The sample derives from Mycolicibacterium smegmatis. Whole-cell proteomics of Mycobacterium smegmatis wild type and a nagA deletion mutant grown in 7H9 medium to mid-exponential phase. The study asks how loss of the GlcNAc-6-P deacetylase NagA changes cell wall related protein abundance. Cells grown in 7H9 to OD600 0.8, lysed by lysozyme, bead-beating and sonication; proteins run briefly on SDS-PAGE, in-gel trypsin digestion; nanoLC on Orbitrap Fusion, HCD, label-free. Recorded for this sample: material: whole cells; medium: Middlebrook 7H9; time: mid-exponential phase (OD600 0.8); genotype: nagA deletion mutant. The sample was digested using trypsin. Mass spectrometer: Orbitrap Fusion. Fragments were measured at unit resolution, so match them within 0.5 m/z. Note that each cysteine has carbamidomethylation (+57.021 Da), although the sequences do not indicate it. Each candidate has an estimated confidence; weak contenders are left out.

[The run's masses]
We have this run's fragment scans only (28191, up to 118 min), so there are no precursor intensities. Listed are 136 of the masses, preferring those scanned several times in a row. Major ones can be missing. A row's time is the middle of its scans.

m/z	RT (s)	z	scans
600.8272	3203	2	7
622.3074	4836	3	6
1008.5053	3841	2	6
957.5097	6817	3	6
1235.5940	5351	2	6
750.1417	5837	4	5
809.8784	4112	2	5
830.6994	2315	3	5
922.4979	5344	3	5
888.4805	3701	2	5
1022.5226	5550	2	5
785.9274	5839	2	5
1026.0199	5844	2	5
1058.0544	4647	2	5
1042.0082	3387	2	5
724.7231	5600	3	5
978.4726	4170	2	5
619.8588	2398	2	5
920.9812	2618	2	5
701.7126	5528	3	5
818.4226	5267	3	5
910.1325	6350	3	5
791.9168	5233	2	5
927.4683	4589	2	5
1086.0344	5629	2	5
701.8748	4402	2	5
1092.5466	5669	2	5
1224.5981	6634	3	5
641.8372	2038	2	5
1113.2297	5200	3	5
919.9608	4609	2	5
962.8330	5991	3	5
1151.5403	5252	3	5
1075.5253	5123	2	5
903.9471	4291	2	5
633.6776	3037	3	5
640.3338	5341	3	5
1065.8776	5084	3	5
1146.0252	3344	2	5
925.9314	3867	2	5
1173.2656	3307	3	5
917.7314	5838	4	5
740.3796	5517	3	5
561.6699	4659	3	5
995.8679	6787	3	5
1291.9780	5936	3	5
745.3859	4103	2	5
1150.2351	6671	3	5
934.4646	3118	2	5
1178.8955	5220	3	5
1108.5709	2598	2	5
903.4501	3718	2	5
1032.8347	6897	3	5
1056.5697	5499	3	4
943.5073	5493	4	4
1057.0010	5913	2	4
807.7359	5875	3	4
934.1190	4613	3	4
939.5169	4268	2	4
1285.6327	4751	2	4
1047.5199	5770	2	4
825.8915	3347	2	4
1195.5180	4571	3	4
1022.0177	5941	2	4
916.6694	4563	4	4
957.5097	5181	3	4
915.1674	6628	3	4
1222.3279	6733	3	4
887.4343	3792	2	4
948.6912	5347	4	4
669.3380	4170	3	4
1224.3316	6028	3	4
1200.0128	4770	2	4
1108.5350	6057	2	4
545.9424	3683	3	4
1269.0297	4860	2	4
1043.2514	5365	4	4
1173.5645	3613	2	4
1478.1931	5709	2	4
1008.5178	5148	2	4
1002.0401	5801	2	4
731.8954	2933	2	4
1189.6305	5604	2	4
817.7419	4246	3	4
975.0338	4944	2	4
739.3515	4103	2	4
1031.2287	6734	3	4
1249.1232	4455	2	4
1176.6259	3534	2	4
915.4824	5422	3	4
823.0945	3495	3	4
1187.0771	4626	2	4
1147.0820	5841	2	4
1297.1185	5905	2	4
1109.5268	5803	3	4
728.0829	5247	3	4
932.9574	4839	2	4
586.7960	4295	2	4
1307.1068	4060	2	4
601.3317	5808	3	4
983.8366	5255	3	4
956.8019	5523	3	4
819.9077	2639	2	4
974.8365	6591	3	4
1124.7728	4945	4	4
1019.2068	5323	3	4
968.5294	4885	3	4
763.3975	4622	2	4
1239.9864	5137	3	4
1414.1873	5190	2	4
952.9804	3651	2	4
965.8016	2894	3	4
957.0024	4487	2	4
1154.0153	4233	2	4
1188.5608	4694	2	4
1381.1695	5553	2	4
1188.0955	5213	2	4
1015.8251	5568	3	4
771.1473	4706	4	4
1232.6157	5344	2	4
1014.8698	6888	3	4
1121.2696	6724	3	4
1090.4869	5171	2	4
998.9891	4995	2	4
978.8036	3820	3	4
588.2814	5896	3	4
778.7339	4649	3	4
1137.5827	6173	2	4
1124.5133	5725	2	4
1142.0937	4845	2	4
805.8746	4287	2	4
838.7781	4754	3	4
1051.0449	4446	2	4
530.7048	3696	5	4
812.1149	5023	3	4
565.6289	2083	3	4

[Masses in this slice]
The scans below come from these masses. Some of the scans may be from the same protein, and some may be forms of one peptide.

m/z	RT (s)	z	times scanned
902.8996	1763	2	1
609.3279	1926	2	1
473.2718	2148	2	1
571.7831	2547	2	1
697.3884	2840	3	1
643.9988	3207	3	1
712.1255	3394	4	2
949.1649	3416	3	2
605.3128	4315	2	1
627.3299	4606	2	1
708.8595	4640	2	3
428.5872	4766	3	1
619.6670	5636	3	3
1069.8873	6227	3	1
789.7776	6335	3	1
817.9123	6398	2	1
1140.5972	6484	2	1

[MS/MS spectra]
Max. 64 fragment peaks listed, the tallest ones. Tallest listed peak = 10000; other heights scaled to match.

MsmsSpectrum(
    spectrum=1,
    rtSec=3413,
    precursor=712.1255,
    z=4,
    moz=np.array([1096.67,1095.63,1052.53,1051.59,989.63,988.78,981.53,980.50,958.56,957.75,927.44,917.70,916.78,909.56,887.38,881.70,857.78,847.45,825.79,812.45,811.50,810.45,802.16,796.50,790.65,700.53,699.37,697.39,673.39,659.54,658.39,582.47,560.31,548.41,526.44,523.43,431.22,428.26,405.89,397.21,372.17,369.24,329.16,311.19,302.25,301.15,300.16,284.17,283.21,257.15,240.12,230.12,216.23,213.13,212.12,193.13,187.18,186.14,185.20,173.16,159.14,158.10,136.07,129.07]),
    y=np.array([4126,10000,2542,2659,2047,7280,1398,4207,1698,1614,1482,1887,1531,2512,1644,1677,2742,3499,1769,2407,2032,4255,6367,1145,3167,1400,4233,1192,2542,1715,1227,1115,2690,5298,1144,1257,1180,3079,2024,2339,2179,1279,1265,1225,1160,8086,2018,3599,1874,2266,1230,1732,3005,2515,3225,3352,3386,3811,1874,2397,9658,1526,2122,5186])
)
Call: SVNAAPDSKPSVIGETQLAAVHIEQQR
Confidence: 99%
Marked peaks: {"159.14": "a2", "301.15": "b3", "988.78": "y18++", "802.16": "y22+++", "810.45": "y6", "980.50": "y8", "284.17": "b3-NH3", "847.45": "y15++", "790.65": "y14++", "216.23": "y3++", "560.31": "y4", "1051.59": "y9", "673.39": "y5", "909.56": "y7", "372.17": "b4", "811.50": "y6 isotope", "405.89": "y6++", "283.21": "b3-H2O", "825.79": "y23+++", "659.54": "y18+++", "158.10": "y1-NH3", "981.53": "y8 isotope", "697.39": "y12++", "431.22": "y3", "526.44": "y9++"}

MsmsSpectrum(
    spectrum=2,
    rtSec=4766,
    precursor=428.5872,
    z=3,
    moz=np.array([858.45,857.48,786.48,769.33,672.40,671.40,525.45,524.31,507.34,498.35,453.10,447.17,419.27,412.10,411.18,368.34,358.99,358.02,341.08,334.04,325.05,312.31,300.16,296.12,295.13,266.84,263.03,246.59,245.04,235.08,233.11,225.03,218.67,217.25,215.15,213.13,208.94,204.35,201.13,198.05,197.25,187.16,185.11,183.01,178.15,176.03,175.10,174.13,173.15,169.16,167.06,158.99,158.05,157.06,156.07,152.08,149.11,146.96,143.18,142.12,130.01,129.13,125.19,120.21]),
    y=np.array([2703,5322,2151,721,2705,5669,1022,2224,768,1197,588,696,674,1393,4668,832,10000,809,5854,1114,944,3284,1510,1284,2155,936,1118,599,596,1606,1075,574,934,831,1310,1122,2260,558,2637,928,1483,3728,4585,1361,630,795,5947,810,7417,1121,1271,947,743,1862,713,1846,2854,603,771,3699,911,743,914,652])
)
Call: LTVLADFLVHR
Confidence: 99%
Marked peaks: {"175.10": "y1", "671.40": "y5", "857.48": "y7", "411.18": "y3", "187.16": "a2", "312.31": "y2", "672.40": "y5 isotope", "858.45": "y7 isotope", "524.31": "y4", "295.13": "y2-NH3", "786.48": "y6", "157.06": "y1-H2O or y2++", "412.10": "y3 isotope", "215.15": "b2", "498.35": "b5", "525.45": "y4 isotope", "507.34": "y4-NH3", "120.21": "imm F"}

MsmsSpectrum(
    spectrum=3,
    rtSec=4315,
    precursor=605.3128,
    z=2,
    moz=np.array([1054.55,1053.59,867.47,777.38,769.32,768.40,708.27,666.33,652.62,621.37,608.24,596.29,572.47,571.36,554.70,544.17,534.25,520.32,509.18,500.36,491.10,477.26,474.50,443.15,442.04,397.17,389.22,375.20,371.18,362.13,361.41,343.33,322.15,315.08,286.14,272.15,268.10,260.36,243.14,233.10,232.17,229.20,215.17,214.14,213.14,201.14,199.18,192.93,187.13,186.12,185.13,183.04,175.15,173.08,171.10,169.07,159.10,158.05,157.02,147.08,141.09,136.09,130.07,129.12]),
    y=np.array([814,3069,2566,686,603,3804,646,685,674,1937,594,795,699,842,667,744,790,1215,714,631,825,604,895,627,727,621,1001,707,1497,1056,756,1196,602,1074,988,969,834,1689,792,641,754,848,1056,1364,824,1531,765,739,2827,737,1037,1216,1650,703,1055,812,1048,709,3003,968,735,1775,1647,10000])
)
Call: GVGEVFTMEIK
Confidence: 99%
Marked peaks: {"129.12": "a2", "768.40": "y6", "1053.59": "y9", "157.02": "b2", "867.47": "y7", "621.37": "y5", "260.36": "y2", "371.18": "y3-H2O", "214.14": "b3", "520.32": "y4", "343.33": "b4", "389.22": "y3", "147.08": "y1", "571.36": "b6-H2O", "1054.55": "y9 isotope", "596.29": "p-H2O++", "243.14": "y2-NH3", "769.32": "y6 isotope"}

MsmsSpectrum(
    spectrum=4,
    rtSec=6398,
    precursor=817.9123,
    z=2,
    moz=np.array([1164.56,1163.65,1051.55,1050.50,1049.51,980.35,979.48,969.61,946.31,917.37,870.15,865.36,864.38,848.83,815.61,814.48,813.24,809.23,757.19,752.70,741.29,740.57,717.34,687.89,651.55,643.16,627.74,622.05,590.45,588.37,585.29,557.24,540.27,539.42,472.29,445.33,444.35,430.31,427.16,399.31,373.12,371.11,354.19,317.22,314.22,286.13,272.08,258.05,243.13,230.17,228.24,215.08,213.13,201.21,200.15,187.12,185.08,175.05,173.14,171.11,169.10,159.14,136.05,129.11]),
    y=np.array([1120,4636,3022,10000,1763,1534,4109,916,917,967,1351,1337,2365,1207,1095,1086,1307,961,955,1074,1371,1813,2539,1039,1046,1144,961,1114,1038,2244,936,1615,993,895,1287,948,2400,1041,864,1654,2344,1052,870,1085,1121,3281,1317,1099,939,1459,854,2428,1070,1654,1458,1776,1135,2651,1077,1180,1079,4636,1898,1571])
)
Call: VDAWLADFESALAAR
Confidence: 99%
Marked peaks: {"1050.50": "y10", "159.14": "imm W", "1163.65": "y11", "979.48": "y9", "286.13": "b3", "1051.55": "y10 isotope", "175.05": "y1", "717.34": "y7", "215.08": "b2", "864.38": "y8", "588.37": "y6", "187.12": "a2", "557.24": "a5", "980.35": "y9 isotope", "865.36": "y8 isotope", "472.29": "b4", "1164.56": "y11 isotope", "258.05": "a3", "317.22": "y3", "430.31": "y4", "585.29": "b5"}

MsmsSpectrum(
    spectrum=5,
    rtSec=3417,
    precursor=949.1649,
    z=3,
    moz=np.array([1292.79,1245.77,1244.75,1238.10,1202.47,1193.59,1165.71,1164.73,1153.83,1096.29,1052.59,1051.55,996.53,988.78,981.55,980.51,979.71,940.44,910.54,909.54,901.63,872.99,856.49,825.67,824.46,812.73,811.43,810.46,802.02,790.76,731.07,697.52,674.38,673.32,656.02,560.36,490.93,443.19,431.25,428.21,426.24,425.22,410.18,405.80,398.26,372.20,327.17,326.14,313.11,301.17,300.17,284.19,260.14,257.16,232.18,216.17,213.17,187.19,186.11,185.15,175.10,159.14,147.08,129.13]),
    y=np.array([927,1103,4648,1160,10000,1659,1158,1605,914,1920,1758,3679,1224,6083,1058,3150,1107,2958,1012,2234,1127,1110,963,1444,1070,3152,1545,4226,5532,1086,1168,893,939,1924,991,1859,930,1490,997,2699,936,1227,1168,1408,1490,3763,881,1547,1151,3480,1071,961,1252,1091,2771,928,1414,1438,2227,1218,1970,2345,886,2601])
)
Same neutral mass as scan 1, at another charge and at about the same time. Recurring here: scan 1's y7, y8, y9, y12++, y14++, y18++, y22+++ and y23+++.
Call: SVNAAPDSKPSVIGETQLAAVHIEQQR
Confidence: 99%
Marked peaks: {"1202.47": "y22++", "988.78": "y18++", "802.02": "y22+++", "810.46": "y6", "372.20": "b4", "1051.55": "y9", "301.17": "b3", "980.51": "y8", "159.14": "a2", "909.54": "y7", "175.10": "y1", "673.32": "y5", "1096.29": "y20++", "560.36": "y4", "1164.73": "y10", "811.43": "y6 isotope", "443.19": "b5", "825.67": "y23+++", "405.80": "y6++", "425.22": "b5-H2O", "1165.71": "y10 isotope", "979.71": "y18-H2O++", "790.76": "y14++", "981.55": "y8 isotope", "910.54": "y7 isotope", "431.25": "y3", "284.19": "b3-NH3", "674.38": "y5 isotope", "490.93": "y8++", "216.17": "y3++", "1292.79": "y11", "1153.83": "y21++", "697.52": "y12++"}

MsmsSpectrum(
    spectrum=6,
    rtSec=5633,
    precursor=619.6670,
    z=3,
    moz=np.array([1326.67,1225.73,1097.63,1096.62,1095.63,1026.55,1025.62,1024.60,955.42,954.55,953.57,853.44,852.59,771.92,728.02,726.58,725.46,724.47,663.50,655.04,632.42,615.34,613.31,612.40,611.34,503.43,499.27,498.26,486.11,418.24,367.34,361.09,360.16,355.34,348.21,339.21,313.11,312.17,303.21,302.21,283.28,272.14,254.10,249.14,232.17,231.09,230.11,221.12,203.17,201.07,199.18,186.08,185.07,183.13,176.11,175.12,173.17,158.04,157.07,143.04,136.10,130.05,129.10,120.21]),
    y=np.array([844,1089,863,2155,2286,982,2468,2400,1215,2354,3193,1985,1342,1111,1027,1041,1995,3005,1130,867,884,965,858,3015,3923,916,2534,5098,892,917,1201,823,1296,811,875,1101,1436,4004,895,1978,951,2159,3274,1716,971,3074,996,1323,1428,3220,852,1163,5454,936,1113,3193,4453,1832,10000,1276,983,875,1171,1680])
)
Call: ALSLFTEAATQLIGEHR
Confidence: 99%
Marked peaks: {"157.07": "a2 or y1-H2O", "185.07": "b2", "498.26": "y4", "312.17": "y2", "611.34": "y5", "254.10": "b3-H2O", "175.12": "y1", "953.57": "y8", "724.47": "y6", "1024.60": "y9", "954.55": "y8 isotope", "1095.63": "y10", "272.14": "b3", "120.21": "imm F", "852.59": "y7", "221.12": "y3++", "367.34": "b4-H2O", "663.50": "y12++", "728.02": "y13-H2O++", "503.43": "b10++"}

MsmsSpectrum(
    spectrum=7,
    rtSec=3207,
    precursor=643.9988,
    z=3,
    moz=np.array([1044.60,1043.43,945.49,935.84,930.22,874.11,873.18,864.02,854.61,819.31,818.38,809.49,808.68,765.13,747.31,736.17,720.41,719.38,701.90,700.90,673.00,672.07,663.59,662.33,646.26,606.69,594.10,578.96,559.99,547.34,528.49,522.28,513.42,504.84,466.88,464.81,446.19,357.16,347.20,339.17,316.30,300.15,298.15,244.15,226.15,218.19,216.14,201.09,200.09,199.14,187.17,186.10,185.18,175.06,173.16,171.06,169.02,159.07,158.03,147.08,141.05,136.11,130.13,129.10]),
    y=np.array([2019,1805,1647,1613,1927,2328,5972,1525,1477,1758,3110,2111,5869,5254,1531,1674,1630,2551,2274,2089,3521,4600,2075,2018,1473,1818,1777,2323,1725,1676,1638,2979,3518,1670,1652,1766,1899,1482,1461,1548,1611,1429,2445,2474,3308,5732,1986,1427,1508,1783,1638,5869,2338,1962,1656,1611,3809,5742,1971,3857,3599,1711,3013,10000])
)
Call: ANESWWRPLKDTVEAK
Confidence: 99%
Marked peaks: {"129.10": "y1-H2O", "873.18": "y14++", "186.10": "b2", "808.68": "y13++", "159.07": "imm W", "218.19": "y2", "765.13": "y12++", "672.07": "y11++", "147.08": "y1", "298.15": "b3-NH3", "578.96": "y10++", "662.33": "y6", "158.03": "a2 or b3++", "930.22": "y15++", "446.19": "y4", "547.34": "y5", "347.20": "y3"}

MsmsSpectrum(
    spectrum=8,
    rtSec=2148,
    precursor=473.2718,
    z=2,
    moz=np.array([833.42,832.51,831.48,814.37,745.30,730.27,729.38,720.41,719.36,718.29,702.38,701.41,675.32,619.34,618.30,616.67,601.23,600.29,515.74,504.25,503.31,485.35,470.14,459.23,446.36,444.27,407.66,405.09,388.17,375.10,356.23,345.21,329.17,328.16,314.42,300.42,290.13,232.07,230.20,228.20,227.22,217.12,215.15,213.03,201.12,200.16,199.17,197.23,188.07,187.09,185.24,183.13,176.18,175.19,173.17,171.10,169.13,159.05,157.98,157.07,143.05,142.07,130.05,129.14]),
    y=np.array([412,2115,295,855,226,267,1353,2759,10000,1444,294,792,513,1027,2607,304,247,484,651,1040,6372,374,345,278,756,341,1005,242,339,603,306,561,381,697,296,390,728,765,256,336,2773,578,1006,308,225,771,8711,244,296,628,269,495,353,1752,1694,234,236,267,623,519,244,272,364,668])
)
Call: ILTDGTIGR
Confidence: 99%
Marked peaks: {"719.36": "y7", "199.17": "a2", "503.31": "y5", "227.22": "b2", "720.41": "y7 isotope", "618.30": "y6", "832.51": "y8", "175.19": "y1", "504.25": "y5 isotope", "619.34": "y6 isotope", "215.15": "y2-NH3", "814.37": "y8-H2O", "701.41": "y7-H2O", "232.07": "y2", "446.36": "y4", "345.21": "y3", "157.07": "y1-H2O", "600.29": "y6-H2O", "833.42": "y8 isotope", "485.35": "y5-H2O", "601.23": "y6-H2O isotope"}

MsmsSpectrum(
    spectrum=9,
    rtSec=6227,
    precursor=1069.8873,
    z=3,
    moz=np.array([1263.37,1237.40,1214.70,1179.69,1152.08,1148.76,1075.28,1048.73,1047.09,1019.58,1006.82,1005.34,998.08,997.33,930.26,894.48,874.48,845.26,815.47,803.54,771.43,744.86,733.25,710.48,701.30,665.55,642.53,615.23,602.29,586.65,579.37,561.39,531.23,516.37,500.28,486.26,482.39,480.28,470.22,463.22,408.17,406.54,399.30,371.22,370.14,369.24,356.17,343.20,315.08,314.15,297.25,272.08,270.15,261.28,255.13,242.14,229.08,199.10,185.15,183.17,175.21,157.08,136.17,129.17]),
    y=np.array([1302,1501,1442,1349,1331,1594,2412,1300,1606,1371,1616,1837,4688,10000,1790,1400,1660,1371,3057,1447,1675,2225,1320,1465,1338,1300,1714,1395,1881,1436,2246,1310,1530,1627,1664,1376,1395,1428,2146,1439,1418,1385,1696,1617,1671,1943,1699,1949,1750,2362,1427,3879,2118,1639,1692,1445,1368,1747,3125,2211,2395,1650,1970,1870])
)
Call: LAELGVTEVFGVPGDYQLEFLDHVVAHPR
Confidence: 90%
Marked peaks: {"997.33": "y17++", "272.08": "y2", "185.15": "b2", "815.47": "y7", "1075.28": "y19++", "175.21": "y1", "314.15": "b3", "579.37": "y5", "136.17": "imm Y", "399.30": "a4", "255.13": "y2-NH3", "157.08": "y1-H2O or a2", "1148.76": "y20++", "463.22": "y4-NH3", "480.28": "y4", "894.48": "b9-H2O"}

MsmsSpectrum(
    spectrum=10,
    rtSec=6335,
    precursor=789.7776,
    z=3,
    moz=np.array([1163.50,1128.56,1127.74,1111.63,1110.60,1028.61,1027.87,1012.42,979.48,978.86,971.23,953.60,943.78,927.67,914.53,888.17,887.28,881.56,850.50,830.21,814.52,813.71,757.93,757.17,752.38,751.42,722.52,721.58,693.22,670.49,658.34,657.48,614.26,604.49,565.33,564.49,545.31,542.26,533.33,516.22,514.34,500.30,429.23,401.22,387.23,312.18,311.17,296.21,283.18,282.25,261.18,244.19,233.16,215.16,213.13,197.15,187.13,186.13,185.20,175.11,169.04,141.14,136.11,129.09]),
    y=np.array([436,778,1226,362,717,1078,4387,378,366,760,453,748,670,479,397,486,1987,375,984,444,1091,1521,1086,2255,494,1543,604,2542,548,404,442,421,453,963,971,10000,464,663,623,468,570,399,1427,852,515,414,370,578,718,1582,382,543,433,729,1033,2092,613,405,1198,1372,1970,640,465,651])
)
Call: ITVPALFLAGAADPVLGFARPDR
Confidence: 99%
Marked peaks: {"564.49": "y10++", "1027.87": "y20++", "721.58": "y14++", "757.17": "y15++", "197.15": "b2-H2O", "887.28": "y17++", "813.71": "y16++", "175.11": "y1", "1127.74": "y10 or y22++", "215.16": "b2", "1110.60": "y10-NH3", "943.78": "y18++", "187.13": "a2", "296.21": "b3-H2O", "387.23": "y3", "614.26": "y5", "657.48": "y12++", "914.53": "y8-NH3", "1111.63": "y10-NH3 isotope"}

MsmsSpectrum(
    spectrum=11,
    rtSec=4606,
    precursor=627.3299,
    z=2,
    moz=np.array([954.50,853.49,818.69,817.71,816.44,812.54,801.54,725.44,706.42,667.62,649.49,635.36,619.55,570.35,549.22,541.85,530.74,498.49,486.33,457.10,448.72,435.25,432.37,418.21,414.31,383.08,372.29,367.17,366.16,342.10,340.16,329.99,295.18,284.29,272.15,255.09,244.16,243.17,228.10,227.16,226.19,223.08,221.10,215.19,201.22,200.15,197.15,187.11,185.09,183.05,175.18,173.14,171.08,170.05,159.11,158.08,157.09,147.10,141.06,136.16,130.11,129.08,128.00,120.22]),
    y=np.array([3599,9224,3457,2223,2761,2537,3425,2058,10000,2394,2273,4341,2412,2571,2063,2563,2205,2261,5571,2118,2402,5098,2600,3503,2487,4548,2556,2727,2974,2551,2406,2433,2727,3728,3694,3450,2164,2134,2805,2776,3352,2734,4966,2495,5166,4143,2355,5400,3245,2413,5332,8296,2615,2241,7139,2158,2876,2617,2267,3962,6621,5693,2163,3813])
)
Call: ADLTFASLPYR
Confidence: 98%
Marked peaks: {"706.42": "y6", "853.49": "y7", "159.11": "a2", "187.11": "b2", "175.18": "y1", "435.25": "y3", "635.36": "y5", "136.16": "imm Y", "120.22": "imm F", "272.15": "a3", "954.50": "y8", "157.09": "y1-H2O"}

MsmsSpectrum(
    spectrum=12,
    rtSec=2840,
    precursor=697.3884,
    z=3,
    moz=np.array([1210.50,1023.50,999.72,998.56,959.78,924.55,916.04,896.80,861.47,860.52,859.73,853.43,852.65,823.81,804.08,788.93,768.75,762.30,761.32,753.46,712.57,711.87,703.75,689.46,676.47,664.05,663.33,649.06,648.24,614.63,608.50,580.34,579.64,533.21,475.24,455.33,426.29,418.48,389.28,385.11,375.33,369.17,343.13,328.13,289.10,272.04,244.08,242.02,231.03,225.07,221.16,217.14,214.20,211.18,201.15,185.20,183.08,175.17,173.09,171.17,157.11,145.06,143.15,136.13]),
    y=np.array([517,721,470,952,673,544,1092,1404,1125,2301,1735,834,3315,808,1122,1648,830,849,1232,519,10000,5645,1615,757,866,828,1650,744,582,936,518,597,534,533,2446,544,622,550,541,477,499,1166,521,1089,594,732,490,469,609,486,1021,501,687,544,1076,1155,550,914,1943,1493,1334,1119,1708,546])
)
Call: GIESPALPPAPAPQRPAAPPR
Confidence: 99%
Marked peaks: {"711.87": "y14++", "852.65": "y17++", "475.24": "y14+++", "143.15": "a2", "663.33": "y13++", "171.17": "b2", "157.11": "y1-H2O", "369.17": "y3", "185.20": "y3++", "804.08": "y16++", "175.17": "y1", "768.75": "y15++", "664.05": "b14++", "579.64": "y11++", "608.50": "y6"}

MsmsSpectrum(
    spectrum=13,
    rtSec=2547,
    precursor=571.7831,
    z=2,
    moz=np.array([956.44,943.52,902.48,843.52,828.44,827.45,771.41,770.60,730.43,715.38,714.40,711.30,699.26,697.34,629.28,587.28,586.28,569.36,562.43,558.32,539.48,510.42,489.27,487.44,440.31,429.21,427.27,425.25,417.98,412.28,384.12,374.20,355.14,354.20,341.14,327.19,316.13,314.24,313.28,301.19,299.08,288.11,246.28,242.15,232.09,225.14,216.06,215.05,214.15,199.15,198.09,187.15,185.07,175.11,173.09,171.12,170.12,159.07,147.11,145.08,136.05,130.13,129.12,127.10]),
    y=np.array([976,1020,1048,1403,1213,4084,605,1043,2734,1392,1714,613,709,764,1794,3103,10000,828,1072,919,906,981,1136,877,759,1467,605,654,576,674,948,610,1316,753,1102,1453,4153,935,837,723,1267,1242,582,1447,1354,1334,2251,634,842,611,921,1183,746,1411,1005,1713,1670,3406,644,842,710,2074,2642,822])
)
Call: WELQPAGEGR
Confidence: 99%
Marked peaks: {"586.28": "y6", "316.13": "b2", "827.45": "y8", "587.28": "y6 isotope", "714.40": "y7", "429.21": "b3", "175.11": "y1", "232.09": "y2", "288.11": "a2", "828.44": "y8 isotope", "489.27": "y5", "956.44": "y9", "214.15": "y2-H2O"}

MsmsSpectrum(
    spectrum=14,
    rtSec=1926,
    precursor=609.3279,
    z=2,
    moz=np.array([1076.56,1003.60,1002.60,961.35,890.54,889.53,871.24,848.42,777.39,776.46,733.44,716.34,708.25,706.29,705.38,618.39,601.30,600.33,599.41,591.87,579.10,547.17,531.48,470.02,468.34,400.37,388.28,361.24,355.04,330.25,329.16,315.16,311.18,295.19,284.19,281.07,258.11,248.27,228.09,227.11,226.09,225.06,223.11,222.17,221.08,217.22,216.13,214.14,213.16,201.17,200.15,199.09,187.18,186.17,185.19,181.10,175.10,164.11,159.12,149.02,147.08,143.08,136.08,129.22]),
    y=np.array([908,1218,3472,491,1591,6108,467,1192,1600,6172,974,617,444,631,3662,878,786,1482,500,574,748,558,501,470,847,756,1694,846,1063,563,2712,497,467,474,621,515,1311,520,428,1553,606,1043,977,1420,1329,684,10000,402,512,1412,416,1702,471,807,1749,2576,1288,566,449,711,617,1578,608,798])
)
Call: SQILASTEGGVR
Confidence: 99%
Marked peaks: {"216.13": "b2", "776.46": "y8", "889.53": "y9", "705.38": "y7", "1002.60": "y10", "329.16": "b3", "199.09": "b2-NH3", "388.28": "y4", "777.39": "y8 isotope", "890.54": "y9 isotope", "175.10": "y1", "1003.60": "y10 isotope", "618.39": "y6", "706.29": "y7 isotope", "311.18": "b3-H2O"}

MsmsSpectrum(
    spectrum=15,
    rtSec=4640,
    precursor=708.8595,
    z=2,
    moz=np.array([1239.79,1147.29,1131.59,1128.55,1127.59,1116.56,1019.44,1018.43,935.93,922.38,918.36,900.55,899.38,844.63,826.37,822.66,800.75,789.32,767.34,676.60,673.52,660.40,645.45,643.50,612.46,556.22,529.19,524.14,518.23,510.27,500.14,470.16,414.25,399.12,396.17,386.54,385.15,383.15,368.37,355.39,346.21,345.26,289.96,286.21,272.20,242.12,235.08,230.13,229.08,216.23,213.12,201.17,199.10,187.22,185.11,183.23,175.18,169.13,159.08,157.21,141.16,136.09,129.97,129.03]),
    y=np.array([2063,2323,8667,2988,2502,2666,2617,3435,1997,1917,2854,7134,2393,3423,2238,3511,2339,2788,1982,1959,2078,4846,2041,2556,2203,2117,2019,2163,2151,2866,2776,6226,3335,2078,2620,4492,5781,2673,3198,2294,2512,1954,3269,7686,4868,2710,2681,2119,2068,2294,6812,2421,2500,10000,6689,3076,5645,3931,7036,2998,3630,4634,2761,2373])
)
Call: DAVLTQEALWDR
Confidence: 99%
Marked peaks: {"187.22": "b2", "1131.59": "y9", "286.21": "b3", "175.18": "y1", "272.20": "y2-H2O", "660.40": "y5", "169.13": "b2-H2O", "1018.43": "y8", "157.21": "y1-H2O", "789.32": "y6", "1019.44": "y8 isotope", "1127.59": "b10"}

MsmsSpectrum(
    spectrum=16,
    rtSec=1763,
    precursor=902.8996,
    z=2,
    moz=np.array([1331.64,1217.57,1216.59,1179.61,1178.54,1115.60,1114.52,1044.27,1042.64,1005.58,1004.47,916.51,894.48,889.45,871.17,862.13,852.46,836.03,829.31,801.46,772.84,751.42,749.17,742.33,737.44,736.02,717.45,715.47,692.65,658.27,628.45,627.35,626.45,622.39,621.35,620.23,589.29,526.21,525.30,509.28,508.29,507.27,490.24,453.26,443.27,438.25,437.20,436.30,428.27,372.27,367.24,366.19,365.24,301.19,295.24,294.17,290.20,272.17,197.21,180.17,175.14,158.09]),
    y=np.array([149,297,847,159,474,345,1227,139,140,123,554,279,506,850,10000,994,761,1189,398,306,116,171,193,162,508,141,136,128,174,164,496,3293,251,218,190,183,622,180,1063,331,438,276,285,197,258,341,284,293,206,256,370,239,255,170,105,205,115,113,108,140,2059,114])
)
Call: LM[Oxidation]GRDPDDFDHVTDR
Confidence: 99%
Marked peaks: {"627.35": "y5", "175.14": "y1", "889.45": "y7", "1216.59": "y10", "589.29": "b5", "1004.47": "y8", "628.45": "y5 isotope", "1178.54": "b10", "801.46": "b7", "1217.57": "y10 isotope", "436.30": "y7-H2O++", "490.24": "y4", "916.51": "b8", "742.33": "y6", "1179.61": "b10 isotope", "1005.58": "y8 isotope"}

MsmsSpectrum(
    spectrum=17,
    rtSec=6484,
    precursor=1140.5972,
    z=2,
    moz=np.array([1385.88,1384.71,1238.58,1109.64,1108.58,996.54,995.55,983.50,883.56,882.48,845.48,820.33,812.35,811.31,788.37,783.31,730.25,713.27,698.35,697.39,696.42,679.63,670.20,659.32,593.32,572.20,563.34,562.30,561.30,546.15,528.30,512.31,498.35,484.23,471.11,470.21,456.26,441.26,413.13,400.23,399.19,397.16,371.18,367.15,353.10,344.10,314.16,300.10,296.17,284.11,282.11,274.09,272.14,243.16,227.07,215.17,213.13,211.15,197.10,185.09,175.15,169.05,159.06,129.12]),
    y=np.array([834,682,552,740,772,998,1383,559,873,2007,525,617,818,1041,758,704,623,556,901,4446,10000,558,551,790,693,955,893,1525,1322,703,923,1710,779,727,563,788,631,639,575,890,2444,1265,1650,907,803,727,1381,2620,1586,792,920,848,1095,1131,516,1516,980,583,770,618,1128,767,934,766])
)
Call: EIAAPSDVIFELIADPAQQPR
Confidence: 99%
Marked peaks: {"696.42": "y6", "697.39": "y6 isotope", "882.48": "y8", "296.17": "b3-H2O", "215.17": "a2", "995.55": "y9", "314.16": "b3", "243.16": "b2", "175.15": "y1", "272.14": "y2", "811.31": "y7", "996.54": "y9 isotope", "528.30": "y4", "367.15": "b4-H2O", "400.23": "y3", "883.56": "y8 isotope", "1108.58": "y10", "783.31": "b8", "1384.71": "y12"}

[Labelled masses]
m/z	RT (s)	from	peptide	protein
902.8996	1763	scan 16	LM[Oxidation]GRDPDDFDHVTDR	rmlB
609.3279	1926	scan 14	SQILASTEGGVR	Enoyl-CoA hydratase/isomerase (I7FYQ5)
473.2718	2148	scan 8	ILTDGTIGR	rmlB
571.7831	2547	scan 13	WELQPAGEGR	Transcriptional regulator, TetR family protein (A0QQS3)
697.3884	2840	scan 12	GIESPALPPAPAPQRPAAPPR	kdc
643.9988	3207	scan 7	ANESWWRPLKDTVEAK	rmlB
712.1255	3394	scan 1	SVNAAPDSKPSVIGETQLAAVHIEQQR	Thioesterase (A0R1C1)
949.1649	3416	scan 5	SVNAAPDSKPSVIGETQLAAVHIEQQR	Thioesterase (A0R1C1)
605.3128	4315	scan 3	GVGEVFTMEIK	Transcriptional regulator, TetR family protein (A0QQS3)
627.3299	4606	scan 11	ADLTFASLPYR	Flavoprotein involved in K+ transport-like protein (I7FRC6)
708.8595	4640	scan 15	DAVLTQEALWDR	kdc
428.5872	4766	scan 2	LTVLADFLVHR	kdc
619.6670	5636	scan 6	ALSLFTEAATQLIGEHR	kdc
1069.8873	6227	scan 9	LAELGVTEVFGVPGDYQLEFLDHVVAHPR	kdc
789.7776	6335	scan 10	ITVPALFLAGAADPVLGFARPDR	Epoxide hydrolase (A0R589)
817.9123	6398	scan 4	VDAWLADFESALAAR	Flavoprotein involved in K+ transport-like protein (I7FRC6)
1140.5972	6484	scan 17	EIAAPSDVIFELIADPAQQPR	Transcriptional regulator, TetR family protein (A0QQS3)

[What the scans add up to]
- Scans 2, 6, 9, 12 and 15: 5 peptides of Alpha-keto-acid decarboxylase (kdc, A0R480). These scans cover residues 16-44, 195-222 and 339-371 of its 555 residues.
- Scans 3, 13 and 17: 3 peptides of Transcriptional regulator, TetR family protein (MSMEG_0859, A0QQS3). These scans cover residues 202-222, 240-250 and 286-295 of its 337 residues.
- Scans 4 and 11: 2 peptides of Flavoprotein involved in K+ transport-like protein (MSMEI_4894, I7FRC6). These scans cover residues 18-32 and 409-419 of its 613 residues.
- Scans 7, 8 and 16: 3 peptides of dTDP-glucose 4,6-dehydratase (rmlB, A0QSK6). These scans cover residues 226-234, 256-270 and 310-325 of its 331 residues.